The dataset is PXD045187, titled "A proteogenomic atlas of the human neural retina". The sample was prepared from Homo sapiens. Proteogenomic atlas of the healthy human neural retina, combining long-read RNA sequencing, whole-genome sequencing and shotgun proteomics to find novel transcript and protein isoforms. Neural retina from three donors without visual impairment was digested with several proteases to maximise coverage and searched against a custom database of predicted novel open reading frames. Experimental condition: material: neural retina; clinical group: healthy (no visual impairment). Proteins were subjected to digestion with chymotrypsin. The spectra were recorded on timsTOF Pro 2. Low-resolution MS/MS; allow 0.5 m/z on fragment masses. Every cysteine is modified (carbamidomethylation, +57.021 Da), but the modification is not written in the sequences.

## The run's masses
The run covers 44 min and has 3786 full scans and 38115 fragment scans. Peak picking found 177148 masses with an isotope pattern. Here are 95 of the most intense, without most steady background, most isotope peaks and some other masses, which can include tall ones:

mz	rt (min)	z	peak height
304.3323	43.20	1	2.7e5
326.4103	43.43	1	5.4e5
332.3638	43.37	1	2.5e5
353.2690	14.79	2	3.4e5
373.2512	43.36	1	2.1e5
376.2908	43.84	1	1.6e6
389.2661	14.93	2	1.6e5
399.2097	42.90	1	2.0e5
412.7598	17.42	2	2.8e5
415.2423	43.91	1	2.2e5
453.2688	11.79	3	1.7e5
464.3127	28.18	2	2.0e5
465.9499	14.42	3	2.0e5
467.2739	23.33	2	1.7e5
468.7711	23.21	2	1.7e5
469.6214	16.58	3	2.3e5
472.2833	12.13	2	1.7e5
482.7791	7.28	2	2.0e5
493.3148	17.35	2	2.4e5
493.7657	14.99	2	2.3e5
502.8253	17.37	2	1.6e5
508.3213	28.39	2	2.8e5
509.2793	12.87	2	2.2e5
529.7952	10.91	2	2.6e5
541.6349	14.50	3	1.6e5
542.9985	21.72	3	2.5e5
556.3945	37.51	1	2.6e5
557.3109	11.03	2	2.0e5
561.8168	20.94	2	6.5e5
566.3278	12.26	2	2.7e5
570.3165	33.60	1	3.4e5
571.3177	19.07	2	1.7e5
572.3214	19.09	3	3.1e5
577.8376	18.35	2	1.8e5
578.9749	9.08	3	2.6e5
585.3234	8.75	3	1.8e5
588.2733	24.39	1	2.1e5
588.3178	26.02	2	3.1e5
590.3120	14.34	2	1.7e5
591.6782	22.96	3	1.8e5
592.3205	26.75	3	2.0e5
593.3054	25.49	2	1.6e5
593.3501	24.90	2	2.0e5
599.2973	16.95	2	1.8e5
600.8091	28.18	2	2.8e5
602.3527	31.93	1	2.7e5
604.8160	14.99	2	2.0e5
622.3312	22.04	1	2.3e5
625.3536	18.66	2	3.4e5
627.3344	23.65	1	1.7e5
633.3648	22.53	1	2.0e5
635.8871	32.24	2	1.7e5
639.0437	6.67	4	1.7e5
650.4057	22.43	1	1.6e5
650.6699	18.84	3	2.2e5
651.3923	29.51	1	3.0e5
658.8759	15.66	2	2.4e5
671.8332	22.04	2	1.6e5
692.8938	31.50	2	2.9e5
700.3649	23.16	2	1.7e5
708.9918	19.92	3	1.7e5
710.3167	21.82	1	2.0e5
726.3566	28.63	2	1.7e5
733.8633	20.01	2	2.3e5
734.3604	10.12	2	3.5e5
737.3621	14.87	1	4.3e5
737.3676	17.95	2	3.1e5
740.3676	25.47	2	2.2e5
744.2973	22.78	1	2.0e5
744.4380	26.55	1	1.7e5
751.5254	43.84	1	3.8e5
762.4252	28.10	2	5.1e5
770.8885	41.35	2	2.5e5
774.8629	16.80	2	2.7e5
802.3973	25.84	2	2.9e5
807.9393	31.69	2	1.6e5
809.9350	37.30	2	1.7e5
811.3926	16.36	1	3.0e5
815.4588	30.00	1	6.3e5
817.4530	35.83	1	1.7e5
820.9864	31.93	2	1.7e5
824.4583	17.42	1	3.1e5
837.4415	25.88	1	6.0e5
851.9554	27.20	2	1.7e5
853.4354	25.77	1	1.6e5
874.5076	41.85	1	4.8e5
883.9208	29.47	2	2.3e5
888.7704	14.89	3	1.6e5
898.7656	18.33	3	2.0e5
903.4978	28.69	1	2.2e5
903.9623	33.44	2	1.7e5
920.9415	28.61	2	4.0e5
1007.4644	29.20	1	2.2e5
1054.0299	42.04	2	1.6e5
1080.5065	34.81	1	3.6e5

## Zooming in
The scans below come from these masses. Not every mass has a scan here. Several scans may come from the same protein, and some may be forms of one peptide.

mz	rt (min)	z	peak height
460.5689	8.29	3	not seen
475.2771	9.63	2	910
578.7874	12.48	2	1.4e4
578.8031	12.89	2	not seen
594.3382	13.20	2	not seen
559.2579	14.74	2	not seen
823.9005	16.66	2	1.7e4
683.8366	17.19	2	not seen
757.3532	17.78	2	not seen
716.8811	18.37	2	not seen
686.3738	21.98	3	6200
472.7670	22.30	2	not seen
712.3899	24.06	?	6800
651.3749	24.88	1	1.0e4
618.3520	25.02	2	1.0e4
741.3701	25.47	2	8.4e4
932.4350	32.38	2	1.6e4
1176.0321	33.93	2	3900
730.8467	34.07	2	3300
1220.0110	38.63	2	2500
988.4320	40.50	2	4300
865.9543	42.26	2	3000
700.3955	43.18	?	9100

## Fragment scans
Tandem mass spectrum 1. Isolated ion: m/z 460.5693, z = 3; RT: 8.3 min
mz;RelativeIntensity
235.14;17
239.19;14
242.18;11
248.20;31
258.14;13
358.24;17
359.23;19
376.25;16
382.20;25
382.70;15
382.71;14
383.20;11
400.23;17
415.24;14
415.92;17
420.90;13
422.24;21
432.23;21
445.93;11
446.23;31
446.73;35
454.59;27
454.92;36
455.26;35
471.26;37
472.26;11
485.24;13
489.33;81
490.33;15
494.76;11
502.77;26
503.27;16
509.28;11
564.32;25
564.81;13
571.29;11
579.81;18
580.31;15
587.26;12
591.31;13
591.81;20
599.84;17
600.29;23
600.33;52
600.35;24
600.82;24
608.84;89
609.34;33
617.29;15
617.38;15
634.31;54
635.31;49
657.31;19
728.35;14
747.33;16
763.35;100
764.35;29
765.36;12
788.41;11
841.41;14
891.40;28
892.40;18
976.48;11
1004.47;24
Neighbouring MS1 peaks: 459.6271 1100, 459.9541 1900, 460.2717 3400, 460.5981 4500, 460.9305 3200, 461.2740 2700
Annotated peaks:
b2 235.14
y2 248.20
y3-H2O 358.24
y3-NH3 359.23
y3 376.25
b6++ 382.20
b7++ 446.23
precursor-H2O+++ 454.92
y4-H2O 471.26
y4 489.33
y4 isotope 490.33
b8++ 502.77
y10++ 608.84
y5 617.38
b5 634.31
b6 763.35
b6 isotope 764.35
b7 891.40
b7 isotope 892.40
b8 1004.47
Match: YARQDEQLQKT 99%
Source protein: Clathrin light chain A (CLTA, P09496)

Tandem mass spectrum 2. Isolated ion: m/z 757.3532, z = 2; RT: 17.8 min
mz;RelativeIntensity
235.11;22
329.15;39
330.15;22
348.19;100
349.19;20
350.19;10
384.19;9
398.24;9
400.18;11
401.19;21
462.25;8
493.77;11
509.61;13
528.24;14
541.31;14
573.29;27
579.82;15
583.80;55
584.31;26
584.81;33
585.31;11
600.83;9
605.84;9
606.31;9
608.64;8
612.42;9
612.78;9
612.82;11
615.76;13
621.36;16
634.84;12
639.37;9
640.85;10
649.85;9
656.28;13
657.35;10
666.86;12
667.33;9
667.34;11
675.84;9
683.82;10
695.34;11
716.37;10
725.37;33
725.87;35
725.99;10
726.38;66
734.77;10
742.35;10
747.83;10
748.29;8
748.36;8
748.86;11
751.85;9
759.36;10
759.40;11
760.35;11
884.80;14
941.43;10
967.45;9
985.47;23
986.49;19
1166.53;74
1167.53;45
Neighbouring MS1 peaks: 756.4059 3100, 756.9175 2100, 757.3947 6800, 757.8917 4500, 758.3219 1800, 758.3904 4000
Annotated peaks:
b2 235.11
y2 329.15
b3 348.19
y3 400.18
y4 528.24
b5 573.29
y10++ 583.80
y12++ 683.82
b7-NH3 742.35
precursor-H2O++ 748.29
b7 759.40
y8 941.43
y10 1166.53
y10 isotope 1167.53
Match: M[+15.9949]SLPQGEKVQAM[+15.9949]Y 99%
Source protein: Glutamine synthetase (GLUL, P15104)

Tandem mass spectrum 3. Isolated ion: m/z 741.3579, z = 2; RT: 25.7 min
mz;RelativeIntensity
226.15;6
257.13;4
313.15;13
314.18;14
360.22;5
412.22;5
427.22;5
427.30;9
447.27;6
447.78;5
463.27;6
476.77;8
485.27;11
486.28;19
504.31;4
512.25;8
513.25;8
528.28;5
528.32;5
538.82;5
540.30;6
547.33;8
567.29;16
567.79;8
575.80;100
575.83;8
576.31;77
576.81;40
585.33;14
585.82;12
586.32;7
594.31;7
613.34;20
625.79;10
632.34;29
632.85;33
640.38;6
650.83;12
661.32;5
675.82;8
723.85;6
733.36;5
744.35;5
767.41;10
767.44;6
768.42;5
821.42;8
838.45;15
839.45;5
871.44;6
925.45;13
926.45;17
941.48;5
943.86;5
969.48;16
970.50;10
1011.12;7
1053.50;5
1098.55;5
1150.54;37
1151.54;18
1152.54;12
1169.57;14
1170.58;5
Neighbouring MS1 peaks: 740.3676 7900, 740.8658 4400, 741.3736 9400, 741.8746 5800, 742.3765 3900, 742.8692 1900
Annotated peaks:
y2 313.15
b3-H2O 314.18
b4-NH3 412.22
y8++ 463.27
y4 512.25
b5-NH3 540.30
y10++ 575.80
b11++ 585.33
y5-NH3 594.31
y11++ 632.34
b12++ 650.83
y12++ 675.82
b8 871.44
y8 925.45
y9 1053.50
b10 1098.55
y10 1150.54
b11 1169.57
b11 isotope 1170.58
Match: MSLPQGEKVQAMY 99%
Source protein: Glutamine synthetase (GLUL, P15104)

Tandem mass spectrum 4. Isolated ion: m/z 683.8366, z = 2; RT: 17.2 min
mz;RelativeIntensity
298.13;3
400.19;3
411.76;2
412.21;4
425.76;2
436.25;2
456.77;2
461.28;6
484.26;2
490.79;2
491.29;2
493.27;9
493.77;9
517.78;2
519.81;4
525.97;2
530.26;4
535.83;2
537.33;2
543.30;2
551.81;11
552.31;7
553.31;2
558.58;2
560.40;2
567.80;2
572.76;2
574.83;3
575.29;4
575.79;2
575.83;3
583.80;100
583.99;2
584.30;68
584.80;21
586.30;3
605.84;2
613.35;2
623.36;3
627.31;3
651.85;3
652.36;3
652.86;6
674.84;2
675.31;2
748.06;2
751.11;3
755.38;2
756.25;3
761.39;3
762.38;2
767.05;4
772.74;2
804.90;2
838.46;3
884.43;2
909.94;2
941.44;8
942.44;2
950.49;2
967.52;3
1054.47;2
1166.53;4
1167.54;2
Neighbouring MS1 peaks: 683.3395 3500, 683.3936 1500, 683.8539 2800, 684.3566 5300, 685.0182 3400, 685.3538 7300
Relative to scan 2, the neutral mass is about 147.03 Da lighter. Shared peaks include that scan's y3, y8, y10 and y10++.
Annotated peaks:
b3 298.13
y3 400.19
y10++ 583.80
y5 627.31
y6 755.38
y7 884.43
y8 941.44
y8 isotope 942.44
b9-NH3 950.49
b9 967.52
y10 1166.53
Match: SLPQGEKVQAM[+15.9949]Y 99%
Source protein: Glutamine synthetase (GLUL, P15104)

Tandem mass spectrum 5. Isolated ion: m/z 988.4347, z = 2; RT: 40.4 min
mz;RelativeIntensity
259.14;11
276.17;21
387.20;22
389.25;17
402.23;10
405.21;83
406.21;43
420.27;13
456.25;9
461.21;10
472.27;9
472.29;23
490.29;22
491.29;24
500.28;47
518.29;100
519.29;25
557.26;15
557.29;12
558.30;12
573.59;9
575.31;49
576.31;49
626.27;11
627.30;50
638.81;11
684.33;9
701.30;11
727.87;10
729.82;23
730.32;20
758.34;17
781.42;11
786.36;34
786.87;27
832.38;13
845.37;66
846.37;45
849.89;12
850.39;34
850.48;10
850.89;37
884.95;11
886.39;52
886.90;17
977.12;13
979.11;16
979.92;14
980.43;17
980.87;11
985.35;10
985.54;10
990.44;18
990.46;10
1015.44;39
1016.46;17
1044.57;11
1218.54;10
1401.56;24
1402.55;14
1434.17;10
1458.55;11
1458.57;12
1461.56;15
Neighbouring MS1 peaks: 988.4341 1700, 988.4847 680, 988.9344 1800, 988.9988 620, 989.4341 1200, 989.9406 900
Annotated peaks:
b2-H2O 259.14
b3-H2O 387.20
b3 405.21
a4 490.29
b4-H2O 500.28
b4 518.29
b4 isotope 519.29
b5-H2O 557.26
b5 575.31
y5 627.30
y12++ 701.30
y13++ 729.82
y6 758.34
y14++ 786.36
b7 832.38
y7 845.37
y7 isotope 846.37
y15++ 850.39
b16++ 886.39
a9 990.44
y9 1015.44
y9 isotope 1016.46
b11 1218.54
y12 1401.56
y12 isotope 1402.55
y13 1458.57
Match: EFQIGPCEGISMGDHLW 99%
Source protein: Glutamine synthetase (GLUL, P15104)

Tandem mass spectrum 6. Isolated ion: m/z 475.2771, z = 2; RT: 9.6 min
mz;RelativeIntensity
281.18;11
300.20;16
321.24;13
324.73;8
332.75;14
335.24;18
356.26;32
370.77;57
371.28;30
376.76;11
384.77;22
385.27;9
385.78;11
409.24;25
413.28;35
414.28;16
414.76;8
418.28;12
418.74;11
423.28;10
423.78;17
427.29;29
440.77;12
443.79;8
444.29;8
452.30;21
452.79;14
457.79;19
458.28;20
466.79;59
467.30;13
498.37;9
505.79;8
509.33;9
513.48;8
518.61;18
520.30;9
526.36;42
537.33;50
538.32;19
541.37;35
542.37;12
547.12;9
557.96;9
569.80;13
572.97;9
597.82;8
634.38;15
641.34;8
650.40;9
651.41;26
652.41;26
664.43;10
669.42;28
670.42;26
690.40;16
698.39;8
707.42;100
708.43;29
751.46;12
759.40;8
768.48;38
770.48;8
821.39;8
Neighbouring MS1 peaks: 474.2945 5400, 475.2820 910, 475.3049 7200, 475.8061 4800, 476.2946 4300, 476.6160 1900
Annotated peaks:
y2 281.18
b3 300.20
y3 409.24
b4 413.28
y4-NH3 520.30
y4 537.33
y4 isotope 538.32
b5 541.37
b5 isotope 542.37
y5 650.40
b6-H2O 651.41
b6 669.42
y6-NH3 690.40
y6 707.42
y6 isotope 708.43
b7-NH3 751.46
b7 768.48
Match: NKGIKQVY 99%
Source protein: Glutamine synthetase (GLUL, P15104)

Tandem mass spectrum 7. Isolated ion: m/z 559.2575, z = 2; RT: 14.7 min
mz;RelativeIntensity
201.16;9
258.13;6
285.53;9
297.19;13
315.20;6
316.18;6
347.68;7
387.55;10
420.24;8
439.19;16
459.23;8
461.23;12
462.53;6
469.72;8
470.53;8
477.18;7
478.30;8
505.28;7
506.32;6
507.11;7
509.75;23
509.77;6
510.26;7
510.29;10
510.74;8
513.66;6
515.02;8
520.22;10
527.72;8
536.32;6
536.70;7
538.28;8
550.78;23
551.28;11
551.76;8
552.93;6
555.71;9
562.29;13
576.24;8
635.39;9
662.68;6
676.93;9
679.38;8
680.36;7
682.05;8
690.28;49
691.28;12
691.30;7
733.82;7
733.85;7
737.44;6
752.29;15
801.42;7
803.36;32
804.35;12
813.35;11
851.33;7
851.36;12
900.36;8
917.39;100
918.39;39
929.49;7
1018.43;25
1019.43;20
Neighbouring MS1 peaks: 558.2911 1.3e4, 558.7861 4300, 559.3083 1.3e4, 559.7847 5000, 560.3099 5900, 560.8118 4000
Annotated peaks:
b2 201.16
b3-H2O 297.19
b3 315.20
y3 439.19
y7++ 459.23
y8++ 509.75
y4 576.24
b6 679.38
y5 690.28
y5 isotope 691.28
y6 803.36
y6 isotope 804.35
y7-NH3 900.36
y7 917.39
y7 isotope 918.39
y8 1018.43
y8 isotope 1019.43
Match: VTNINHPCY 99%
Source protein: Clathrin light chain A (CLTA, P09496)

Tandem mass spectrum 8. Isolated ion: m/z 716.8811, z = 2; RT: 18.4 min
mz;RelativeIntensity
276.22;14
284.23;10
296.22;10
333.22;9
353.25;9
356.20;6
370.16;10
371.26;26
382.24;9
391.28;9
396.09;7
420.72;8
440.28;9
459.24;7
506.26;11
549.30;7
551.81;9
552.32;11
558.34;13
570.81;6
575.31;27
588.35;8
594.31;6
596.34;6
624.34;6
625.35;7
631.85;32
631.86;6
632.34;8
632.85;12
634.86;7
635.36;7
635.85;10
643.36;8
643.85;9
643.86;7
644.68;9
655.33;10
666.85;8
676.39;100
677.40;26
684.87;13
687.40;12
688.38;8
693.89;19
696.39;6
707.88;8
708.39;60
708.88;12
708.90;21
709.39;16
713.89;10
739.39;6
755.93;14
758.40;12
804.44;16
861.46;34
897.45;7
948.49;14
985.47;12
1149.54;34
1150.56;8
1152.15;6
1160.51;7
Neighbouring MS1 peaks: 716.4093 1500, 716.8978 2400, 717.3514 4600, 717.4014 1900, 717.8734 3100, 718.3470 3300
Annotated peaks:
y2-H2O 276.22
b3 284.23
b4-H2O 353.25
b4 371.26
y10++ 575.31
y11++ 631.85
y5 676.39
y5 isotope 677.40
precursor-H2O++ 707.88
b8-H2O 739.39
y6 804.44
y7 861.46
y8 948.49
y10 1149.54
y10 isotope 1150.56
Match: GLLSNSGQPERKF 99%
Source protein: Ras GTPase-activating protein-binding protein 2 (G3BP2, Q9UN86)

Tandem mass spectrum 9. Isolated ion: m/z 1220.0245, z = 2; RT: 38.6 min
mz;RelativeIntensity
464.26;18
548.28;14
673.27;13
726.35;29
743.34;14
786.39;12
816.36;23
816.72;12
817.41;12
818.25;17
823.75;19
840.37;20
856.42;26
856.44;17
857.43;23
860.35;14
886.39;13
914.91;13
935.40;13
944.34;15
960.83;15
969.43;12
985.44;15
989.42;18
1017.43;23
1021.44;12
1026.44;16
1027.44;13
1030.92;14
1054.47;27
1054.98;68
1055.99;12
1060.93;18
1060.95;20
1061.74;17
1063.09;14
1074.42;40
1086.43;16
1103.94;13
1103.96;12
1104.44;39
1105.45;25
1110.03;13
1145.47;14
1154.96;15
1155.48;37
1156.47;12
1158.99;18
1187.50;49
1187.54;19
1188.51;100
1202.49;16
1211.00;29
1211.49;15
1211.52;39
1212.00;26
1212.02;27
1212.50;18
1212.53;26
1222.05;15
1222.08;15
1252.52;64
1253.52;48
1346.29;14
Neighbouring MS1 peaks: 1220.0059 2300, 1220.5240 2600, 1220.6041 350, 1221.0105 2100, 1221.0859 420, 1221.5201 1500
Annotated peaks:
y5 464.26
y7 726.35
b7 816.36
y8 840.37
y9 1026.44
y9 isotope 1027.44
y18++ 1054.98
b9 1074.42
b19++ 1104.44
y10 1155.48
y10 isotope 1156.47
b10 1187.50
precursor-H2O++ 1211.52
y11 1252.52
y11 isotope 1253.52
Match: DSEPKCVEELPEWNFDGSSTL 90%
Source protein: Glutamine synthetase (GLUL, P15104)

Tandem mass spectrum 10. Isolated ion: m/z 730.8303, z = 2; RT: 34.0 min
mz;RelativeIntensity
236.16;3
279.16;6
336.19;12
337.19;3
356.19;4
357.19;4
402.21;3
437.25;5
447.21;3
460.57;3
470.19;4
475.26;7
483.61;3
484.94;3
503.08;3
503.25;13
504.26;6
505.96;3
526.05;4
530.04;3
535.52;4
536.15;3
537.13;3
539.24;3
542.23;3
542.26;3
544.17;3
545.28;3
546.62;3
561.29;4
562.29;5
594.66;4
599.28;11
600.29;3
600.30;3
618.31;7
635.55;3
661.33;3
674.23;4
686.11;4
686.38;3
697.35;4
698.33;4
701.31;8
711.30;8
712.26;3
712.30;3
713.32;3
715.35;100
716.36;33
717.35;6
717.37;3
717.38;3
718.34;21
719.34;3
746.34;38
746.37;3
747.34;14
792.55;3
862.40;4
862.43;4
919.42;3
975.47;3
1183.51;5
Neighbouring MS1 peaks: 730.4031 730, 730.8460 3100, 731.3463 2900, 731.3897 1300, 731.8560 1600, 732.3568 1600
Annotated peaks:
y2 279.16
y3 336.19
y4-NH3 447.21
b5 542.23
y5 561.29
b6 599.28
y6 618.31
y7-H2O 697.35
y7-NH3 698.33
y7 715.35
y7 isotope 716.36
a7 718.34
b7 746.34
y8 862.40
y9 919.42
Match: GWPSNGFPGPQGPY 99%
Source protein: Glutamine synthetase (GLUL, P15104)

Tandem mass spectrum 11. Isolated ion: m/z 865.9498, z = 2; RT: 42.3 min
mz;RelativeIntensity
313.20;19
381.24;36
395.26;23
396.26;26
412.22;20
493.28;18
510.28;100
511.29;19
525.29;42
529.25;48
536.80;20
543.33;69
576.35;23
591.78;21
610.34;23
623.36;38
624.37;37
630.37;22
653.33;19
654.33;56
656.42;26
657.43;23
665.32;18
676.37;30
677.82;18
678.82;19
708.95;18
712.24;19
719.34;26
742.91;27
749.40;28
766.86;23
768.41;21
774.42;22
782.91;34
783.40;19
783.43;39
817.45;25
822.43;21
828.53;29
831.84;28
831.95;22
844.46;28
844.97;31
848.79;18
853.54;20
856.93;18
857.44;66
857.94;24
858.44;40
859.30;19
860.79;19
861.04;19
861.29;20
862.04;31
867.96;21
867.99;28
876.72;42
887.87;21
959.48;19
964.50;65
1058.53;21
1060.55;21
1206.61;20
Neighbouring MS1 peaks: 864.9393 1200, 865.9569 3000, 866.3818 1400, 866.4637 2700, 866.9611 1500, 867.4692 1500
Annotated peaks:
y3 381.24
b4 396.26
y4-NH3 493.28
y4 510.28
y4 isotope 511.29
b5 525.29
y5 623.36
b6 654.33
b7-H2O 749.40
b14++ 783.43
precursor-H2O++ 857.44
y8 964.50
y9-NH3 1060.55
y10 1206.61
Match: APNLEEINNILESKF 98%
Source protein: Cordon-bleu protein-like 1 (COBLL1, Q53SF7)

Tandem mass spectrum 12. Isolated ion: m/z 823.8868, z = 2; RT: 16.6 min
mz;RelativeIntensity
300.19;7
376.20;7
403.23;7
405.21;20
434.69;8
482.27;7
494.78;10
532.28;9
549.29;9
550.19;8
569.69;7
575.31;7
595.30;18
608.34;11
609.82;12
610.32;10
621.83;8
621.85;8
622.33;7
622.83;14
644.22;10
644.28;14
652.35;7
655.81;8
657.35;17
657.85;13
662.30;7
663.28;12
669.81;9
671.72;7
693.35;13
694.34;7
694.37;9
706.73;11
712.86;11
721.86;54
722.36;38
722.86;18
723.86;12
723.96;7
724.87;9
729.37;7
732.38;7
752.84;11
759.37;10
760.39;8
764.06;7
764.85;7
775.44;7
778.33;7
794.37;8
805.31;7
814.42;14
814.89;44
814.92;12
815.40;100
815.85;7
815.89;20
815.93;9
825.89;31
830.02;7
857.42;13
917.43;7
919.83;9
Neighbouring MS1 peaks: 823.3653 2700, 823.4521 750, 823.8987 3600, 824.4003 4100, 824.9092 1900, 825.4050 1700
Annotated peaks:
y3 405.21
b5-H2O 482.27
y10++ 609.82
y5-H2O 644.28
y5 662.30
b13++ 721.86
y13++ 759.37
precursor-H2O++ 814.89
b8 857.42
Match: EALDANSRKQEAEW 99%
Source protein: Clathrin light chain A (CLTA, P09496)

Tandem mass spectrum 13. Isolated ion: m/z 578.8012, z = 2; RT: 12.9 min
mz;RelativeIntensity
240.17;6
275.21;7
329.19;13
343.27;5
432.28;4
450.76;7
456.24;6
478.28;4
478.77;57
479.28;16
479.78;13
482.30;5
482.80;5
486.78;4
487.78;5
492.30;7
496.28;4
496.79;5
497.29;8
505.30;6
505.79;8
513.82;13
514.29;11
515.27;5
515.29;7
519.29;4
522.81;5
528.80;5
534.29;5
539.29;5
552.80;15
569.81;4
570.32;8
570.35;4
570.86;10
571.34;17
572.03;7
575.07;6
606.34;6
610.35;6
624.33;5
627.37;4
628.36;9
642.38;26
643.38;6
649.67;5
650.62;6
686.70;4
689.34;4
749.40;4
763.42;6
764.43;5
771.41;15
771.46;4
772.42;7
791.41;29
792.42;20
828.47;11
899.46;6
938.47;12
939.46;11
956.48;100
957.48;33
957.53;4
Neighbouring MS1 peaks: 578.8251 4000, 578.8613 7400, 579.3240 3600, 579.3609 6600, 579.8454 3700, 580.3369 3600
Annotated peaks:
b3-H2O 240.17
y2 329.19
y8++ 478.77
y4 514.29
b5 515.29
y5-H2O 624.33
y5 642.38
b6 643.38
y6 or b7 771.41
b8 828.47
y7 899.46
y8-H2O 938.47
y8 956.48
y8 isotope 957.48
Match: TVGQEKKGYF 99%
Source protein: Glutamine synthetase (GLUL, P15104)

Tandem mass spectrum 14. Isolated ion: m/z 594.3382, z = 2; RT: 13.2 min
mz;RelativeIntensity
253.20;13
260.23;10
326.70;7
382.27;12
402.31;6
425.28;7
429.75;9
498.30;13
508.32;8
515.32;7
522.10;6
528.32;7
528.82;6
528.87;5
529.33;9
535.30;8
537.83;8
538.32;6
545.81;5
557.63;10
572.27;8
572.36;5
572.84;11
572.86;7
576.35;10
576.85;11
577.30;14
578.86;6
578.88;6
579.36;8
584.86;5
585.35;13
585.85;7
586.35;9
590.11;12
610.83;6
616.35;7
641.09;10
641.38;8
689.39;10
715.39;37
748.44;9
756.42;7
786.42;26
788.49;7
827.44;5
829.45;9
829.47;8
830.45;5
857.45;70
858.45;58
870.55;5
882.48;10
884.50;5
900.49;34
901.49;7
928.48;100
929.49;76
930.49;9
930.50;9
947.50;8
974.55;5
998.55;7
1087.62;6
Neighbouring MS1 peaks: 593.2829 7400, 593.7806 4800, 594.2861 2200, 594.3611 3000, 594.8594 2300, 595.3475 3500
Annotated peaks:
y2 260.23
y4 402.31
b4-NH3 425.28
y10++ 508.32
b5 529.33
y7-H2O 641.38
b7 715.39
b8 786.42
a9 829.45
b9 857.45
y9-H2O 884.50
a10 900.49
b10 928.48
b10 isotope 929.49
y10-NH3 998.55
Match: TAIRSGEAAAKL 98%
Source protein: Cordon-bleu protein-like 1 (COBLL1, Q53SF7)

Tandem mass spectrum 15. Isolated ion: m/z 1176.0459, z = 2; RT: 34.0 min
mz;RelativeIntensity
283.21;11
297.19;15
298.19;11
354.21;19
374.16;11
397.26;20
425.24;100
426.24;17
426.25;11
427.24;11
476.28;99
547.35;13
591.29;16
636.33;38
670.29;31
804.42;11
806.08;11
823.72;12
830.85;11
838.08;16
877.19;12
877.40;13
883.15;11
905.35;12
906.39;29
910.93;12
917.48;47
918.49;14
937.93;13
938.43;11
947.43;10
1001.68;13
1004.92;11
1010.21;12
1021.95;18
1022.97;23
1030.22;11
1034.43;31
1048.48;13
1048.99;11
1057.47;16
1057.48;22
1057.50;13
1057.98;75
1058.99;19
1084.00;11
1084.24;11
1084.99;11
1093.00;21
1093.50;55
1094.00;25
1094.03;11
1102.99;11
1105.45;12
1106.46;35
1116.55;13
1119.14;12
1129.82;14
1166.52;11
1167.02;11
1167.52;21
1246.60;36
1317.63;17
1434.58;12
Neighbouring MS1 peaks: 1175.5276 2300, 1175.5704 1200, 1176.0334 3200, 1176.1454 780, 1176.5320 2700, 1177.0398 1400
Annotated peaks:
b4 297.19
b5 354.21
a6 397.26
b6 425.24
b6 isotope 426.24
y5 476.28
y6 591.29
b9 636.33
b11 804.42
y9 906.39
b12 917.48
b12 isotope 918.49
y11 1034.43
y12 1105.45
precursor-H2O++ 1166.52
Match: GAPAGAPGGPALGN[+0.9840]GVAGAGEEDPAAAF as its M+1 isotope 90%
Source protein: Clathrin light chain A (CLTA, P09496)

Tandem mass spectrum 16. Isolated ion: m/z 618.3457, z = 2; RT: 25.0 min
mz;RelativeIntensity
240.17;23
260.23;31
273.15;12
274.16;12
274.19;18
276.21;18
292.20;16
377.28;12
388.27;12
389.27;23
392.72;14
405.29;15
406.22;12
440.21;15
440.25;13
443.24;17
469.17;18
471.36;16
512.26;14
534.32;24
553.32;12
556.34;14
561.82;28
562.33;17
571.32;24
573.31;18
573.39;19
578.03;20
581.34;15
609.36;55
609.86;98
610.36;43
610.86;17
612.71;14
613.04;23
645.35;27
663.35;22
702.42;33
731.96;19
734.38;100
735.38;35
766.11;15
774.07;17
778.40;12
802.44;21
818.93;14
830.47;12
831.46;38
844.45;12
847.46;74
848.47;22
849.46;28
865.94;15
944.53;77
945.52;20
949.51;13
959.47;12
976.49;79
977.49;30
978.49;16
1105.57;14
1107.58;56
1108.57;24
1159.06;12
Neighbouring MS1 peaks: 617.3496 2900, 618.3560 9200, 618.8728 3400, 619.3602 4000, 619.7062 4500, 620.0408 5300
Annotated peaks:
y2 260.23
b2-H2O 274.19
b2 292.20
a3 377.28
b3-NH3 388.27
y3 389.27
b3 405.29
b4 534.32
y5-NH3 556.34
y5 573.39
precursor-H2O++ 609.36
b5-H2O 645.35
b5 663.35
y6 702.42
b6 734.38
b6 isotope 735.38
b7-NH3 830.47
y7 831.46
b7 847.46
b7 isotope 848.47
y8 944.53
y8 isotope 945.52
b8-NH3 959.47
b8 976.49
b8 isotope 977.49
y9 1107.58
y9 isotope 1108.57
Match: KYIEEAIEKL 99%
Source protein: Glutamine synthetase (GLUL, P15104)

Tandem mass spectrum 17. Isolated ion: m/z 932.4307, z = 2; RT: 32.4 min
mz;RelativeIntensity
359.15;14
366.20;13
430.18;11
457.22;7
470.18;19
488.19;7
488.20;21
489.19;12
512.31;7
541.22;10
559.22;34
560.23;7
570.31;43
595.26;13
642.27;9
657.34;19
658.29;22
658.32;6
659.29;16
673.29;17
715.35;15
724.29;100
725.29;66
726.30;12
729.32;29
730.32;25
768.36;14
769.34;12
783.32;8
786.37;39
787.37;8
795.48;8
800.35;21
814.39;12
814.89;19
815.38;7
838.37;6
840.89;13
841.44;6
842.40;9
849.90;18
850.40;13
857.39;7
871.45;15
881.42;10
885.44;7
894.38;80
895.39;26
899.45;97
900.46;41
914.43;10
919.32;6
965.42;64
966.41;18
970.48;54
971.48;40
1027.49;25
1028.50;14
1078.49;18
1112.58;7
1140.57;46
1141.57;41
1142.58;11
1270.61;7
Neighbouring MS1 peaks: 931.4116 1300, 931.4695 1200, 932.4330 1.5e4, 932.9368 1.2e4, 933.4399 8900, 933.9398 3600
Annotated peaks:
y3 366.20
b5 570.31
y5 595.26
b6 657.34
y6 724.29
b7-H2O 768.36
b7 786.37
b7 isotope 787.37
a8 871.45
b8-H2O 881.42
y8 894.38
y8 isotope 895.39
b8 899.45
b8 isotope 900.46
y9 965.42
y9 isotope 966.41
b9 970.48
b9 isotope 971.48
b10 1027.49
b10 isotope 1028.50
y10 1078.49
a11 1112.58
b11 1140.57
b11 isotope 1141.57
Match: LAQQESEIAGIENDEAF 99%
Source protein: Clathrin light chain A (CLTA, P09496)

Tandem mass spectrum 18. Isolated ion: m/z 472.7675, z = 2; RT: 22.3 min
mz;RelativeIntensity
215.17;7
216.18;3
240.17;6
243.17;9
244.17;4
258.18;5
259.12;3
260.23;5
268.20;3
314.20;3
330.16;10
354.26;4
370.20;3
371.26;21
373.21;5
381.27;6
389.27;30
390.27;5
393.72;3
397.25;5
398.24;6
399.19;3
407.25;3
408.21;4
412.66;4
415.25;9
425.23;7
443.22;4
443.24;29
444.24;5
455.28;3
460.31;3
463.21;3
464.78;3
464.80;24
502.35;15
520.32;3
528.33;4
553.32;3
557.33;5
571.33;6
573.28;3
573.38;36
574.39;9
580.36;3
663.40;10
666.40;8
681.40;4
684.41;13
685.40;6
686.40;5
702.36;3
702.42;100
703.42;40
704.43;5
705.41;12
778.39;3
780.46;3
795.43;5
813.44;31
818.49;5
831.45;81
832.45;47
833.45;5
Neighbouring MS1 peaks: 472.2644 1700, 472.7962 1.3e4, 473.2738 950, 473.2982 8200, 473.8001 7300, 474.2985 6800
Relative to scan 16, the neutral mass is about 291.16 Da lighter. The peaks in common include that scan's y2, y3, y5, y6 and y7. Shifted by that mass: scan 16's b4 to 243.17 (b2 here), b6 to 443.24 (b4 here).
Annotated peaks:
a2 215.17
b2 243.17
y2 260.23
b3-H2O 354.26
y3-H2O 371.26
y3 389.27
y3 isotope 390.27
a4 415.25
b4-H2O 425.23
b4 443.24
b4 isotope 444.24
y4 502.35
a5 528.33
y5 573.38
y5 isotope 574.39
y6-H2O 684.41
y6 702.42
y6 isotope 703.42
b7-H2O 795.43
b7 813.44
y7 831.45
y7 isotope 832.45
Match: IEEAIEKL 99%
Source protein: Glutamine synthetase (GLUL, P15104)

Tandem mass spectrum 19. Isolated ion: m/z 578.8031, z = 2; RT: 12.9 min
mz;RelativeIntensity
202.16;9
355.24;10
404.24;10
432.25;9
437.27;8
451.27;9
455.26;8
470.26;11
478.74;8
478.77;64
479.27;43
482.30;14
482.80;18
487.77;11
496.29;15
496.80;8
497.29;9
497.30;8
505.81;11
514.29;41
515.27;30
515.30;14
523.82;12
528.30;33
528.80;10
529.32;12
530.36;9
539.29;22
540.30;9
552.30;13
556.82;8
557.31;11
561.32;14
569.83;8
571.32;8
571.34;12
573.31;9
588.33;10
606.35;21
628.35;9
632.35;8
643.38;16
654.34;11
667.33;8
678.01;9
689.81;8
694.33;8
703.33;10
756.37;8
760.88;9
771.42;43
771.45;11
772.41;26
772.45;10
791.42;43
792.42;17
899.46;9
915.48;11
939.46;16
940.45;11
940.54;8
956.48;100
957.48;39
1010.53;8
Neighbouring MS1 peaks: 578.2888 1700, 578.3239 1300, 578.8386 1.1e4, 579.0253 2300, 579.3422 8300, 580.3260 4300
The same precursor as scan 13 and at about the same time. Shared peaks include that scan's b6, y4, y7, y8 and y8++.
Annotated peaks:
y8++ 478.77
y4-H2O or b9++ 496.29
y4 514.29
y9++ 528.30
precursor-H2O++ 569.83
b6 643.38
y6 771.42
y7 899.46
y8-NH3 939.46
y8-NH3 isotope 940.45
y8 956.48
y8 isotope 957.48
Match: TVGQEKKGYF 99%
Source protein: Glutamine synthetase (GLUL, P15104)

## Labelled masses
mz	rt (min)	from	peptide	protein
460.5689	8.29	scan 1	YARQDEQLQKT	CLTA
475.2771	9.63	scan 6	NKGIKQVY	GLUL
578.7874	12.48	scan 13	TVGQEKKGYF	GLUL
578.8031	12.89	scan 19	TVGQEKKGYF	GLUL
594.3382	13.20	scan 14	TAIRSGEAAAKL	COBLL1
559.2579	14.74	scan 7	VTNINHPCY	CLTA
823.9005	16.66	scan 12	EALDANSRKQEAEW	CLTA
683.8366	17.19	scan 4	SLPQGEKVQAM[+15.9949]Y	GLUL
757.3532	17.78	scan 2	M[+15.9949]SLPQGEKVQAM[+15.9949]Y	GLUL
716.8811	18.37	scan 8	GLLSNSGQPERKF	G3BP2
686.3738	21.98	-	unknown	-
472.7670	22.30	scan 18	IEEAIEKL	GLUL
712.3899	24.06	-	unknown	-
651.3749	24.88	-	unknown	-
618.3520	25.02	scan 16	KYIEEAIEKL	GLUL
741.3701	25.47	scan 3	MSLPQGEKVQAMY	GLUL
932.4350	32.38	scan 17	LAQQESEIAGIENDEAF	CLTA
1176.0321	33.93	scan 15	GAPAGAPGGPALGN[+0.9840]GVAGAGEEDPAAAF as its M+1 isotope	CLTA
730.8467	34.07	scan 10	GWPSNGFPGPQGPY	GLUL
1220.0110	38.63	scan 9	DSEPKCVEELPEWNFDGSSTL	GLUL
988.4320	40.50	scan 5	EFQIGPCEGISMGDHLW	GLUL
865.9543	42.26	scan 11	APNLEEINNILESKF	COBLL1
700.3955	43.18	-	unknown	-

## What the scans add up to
- Scans 1, 7, 12, 15 and 17: 5 peptides of Clathrin light chain A (CLTA, P09496). These scans cover residues 8-52, 122-135, 147-157 and 180-188 of its 248 residues.
- Scans 2, 3, 4, 5, 6, 9, 10, 13, 16, 18 and 19: 9 peptides of Glutamine synthetase (GLUL, P15104). These scans cover residues 10-30, 48-68, 148-161, 203-219, 268-277 and 328-337 of its 373 residues.
- Scans 11 and 14: 2 peptides of Cordon-bleu protein-like 1 (COBLL1, Q53SF7). These scans cover residues 839-853 and 1087-1098 of its 1128 residues.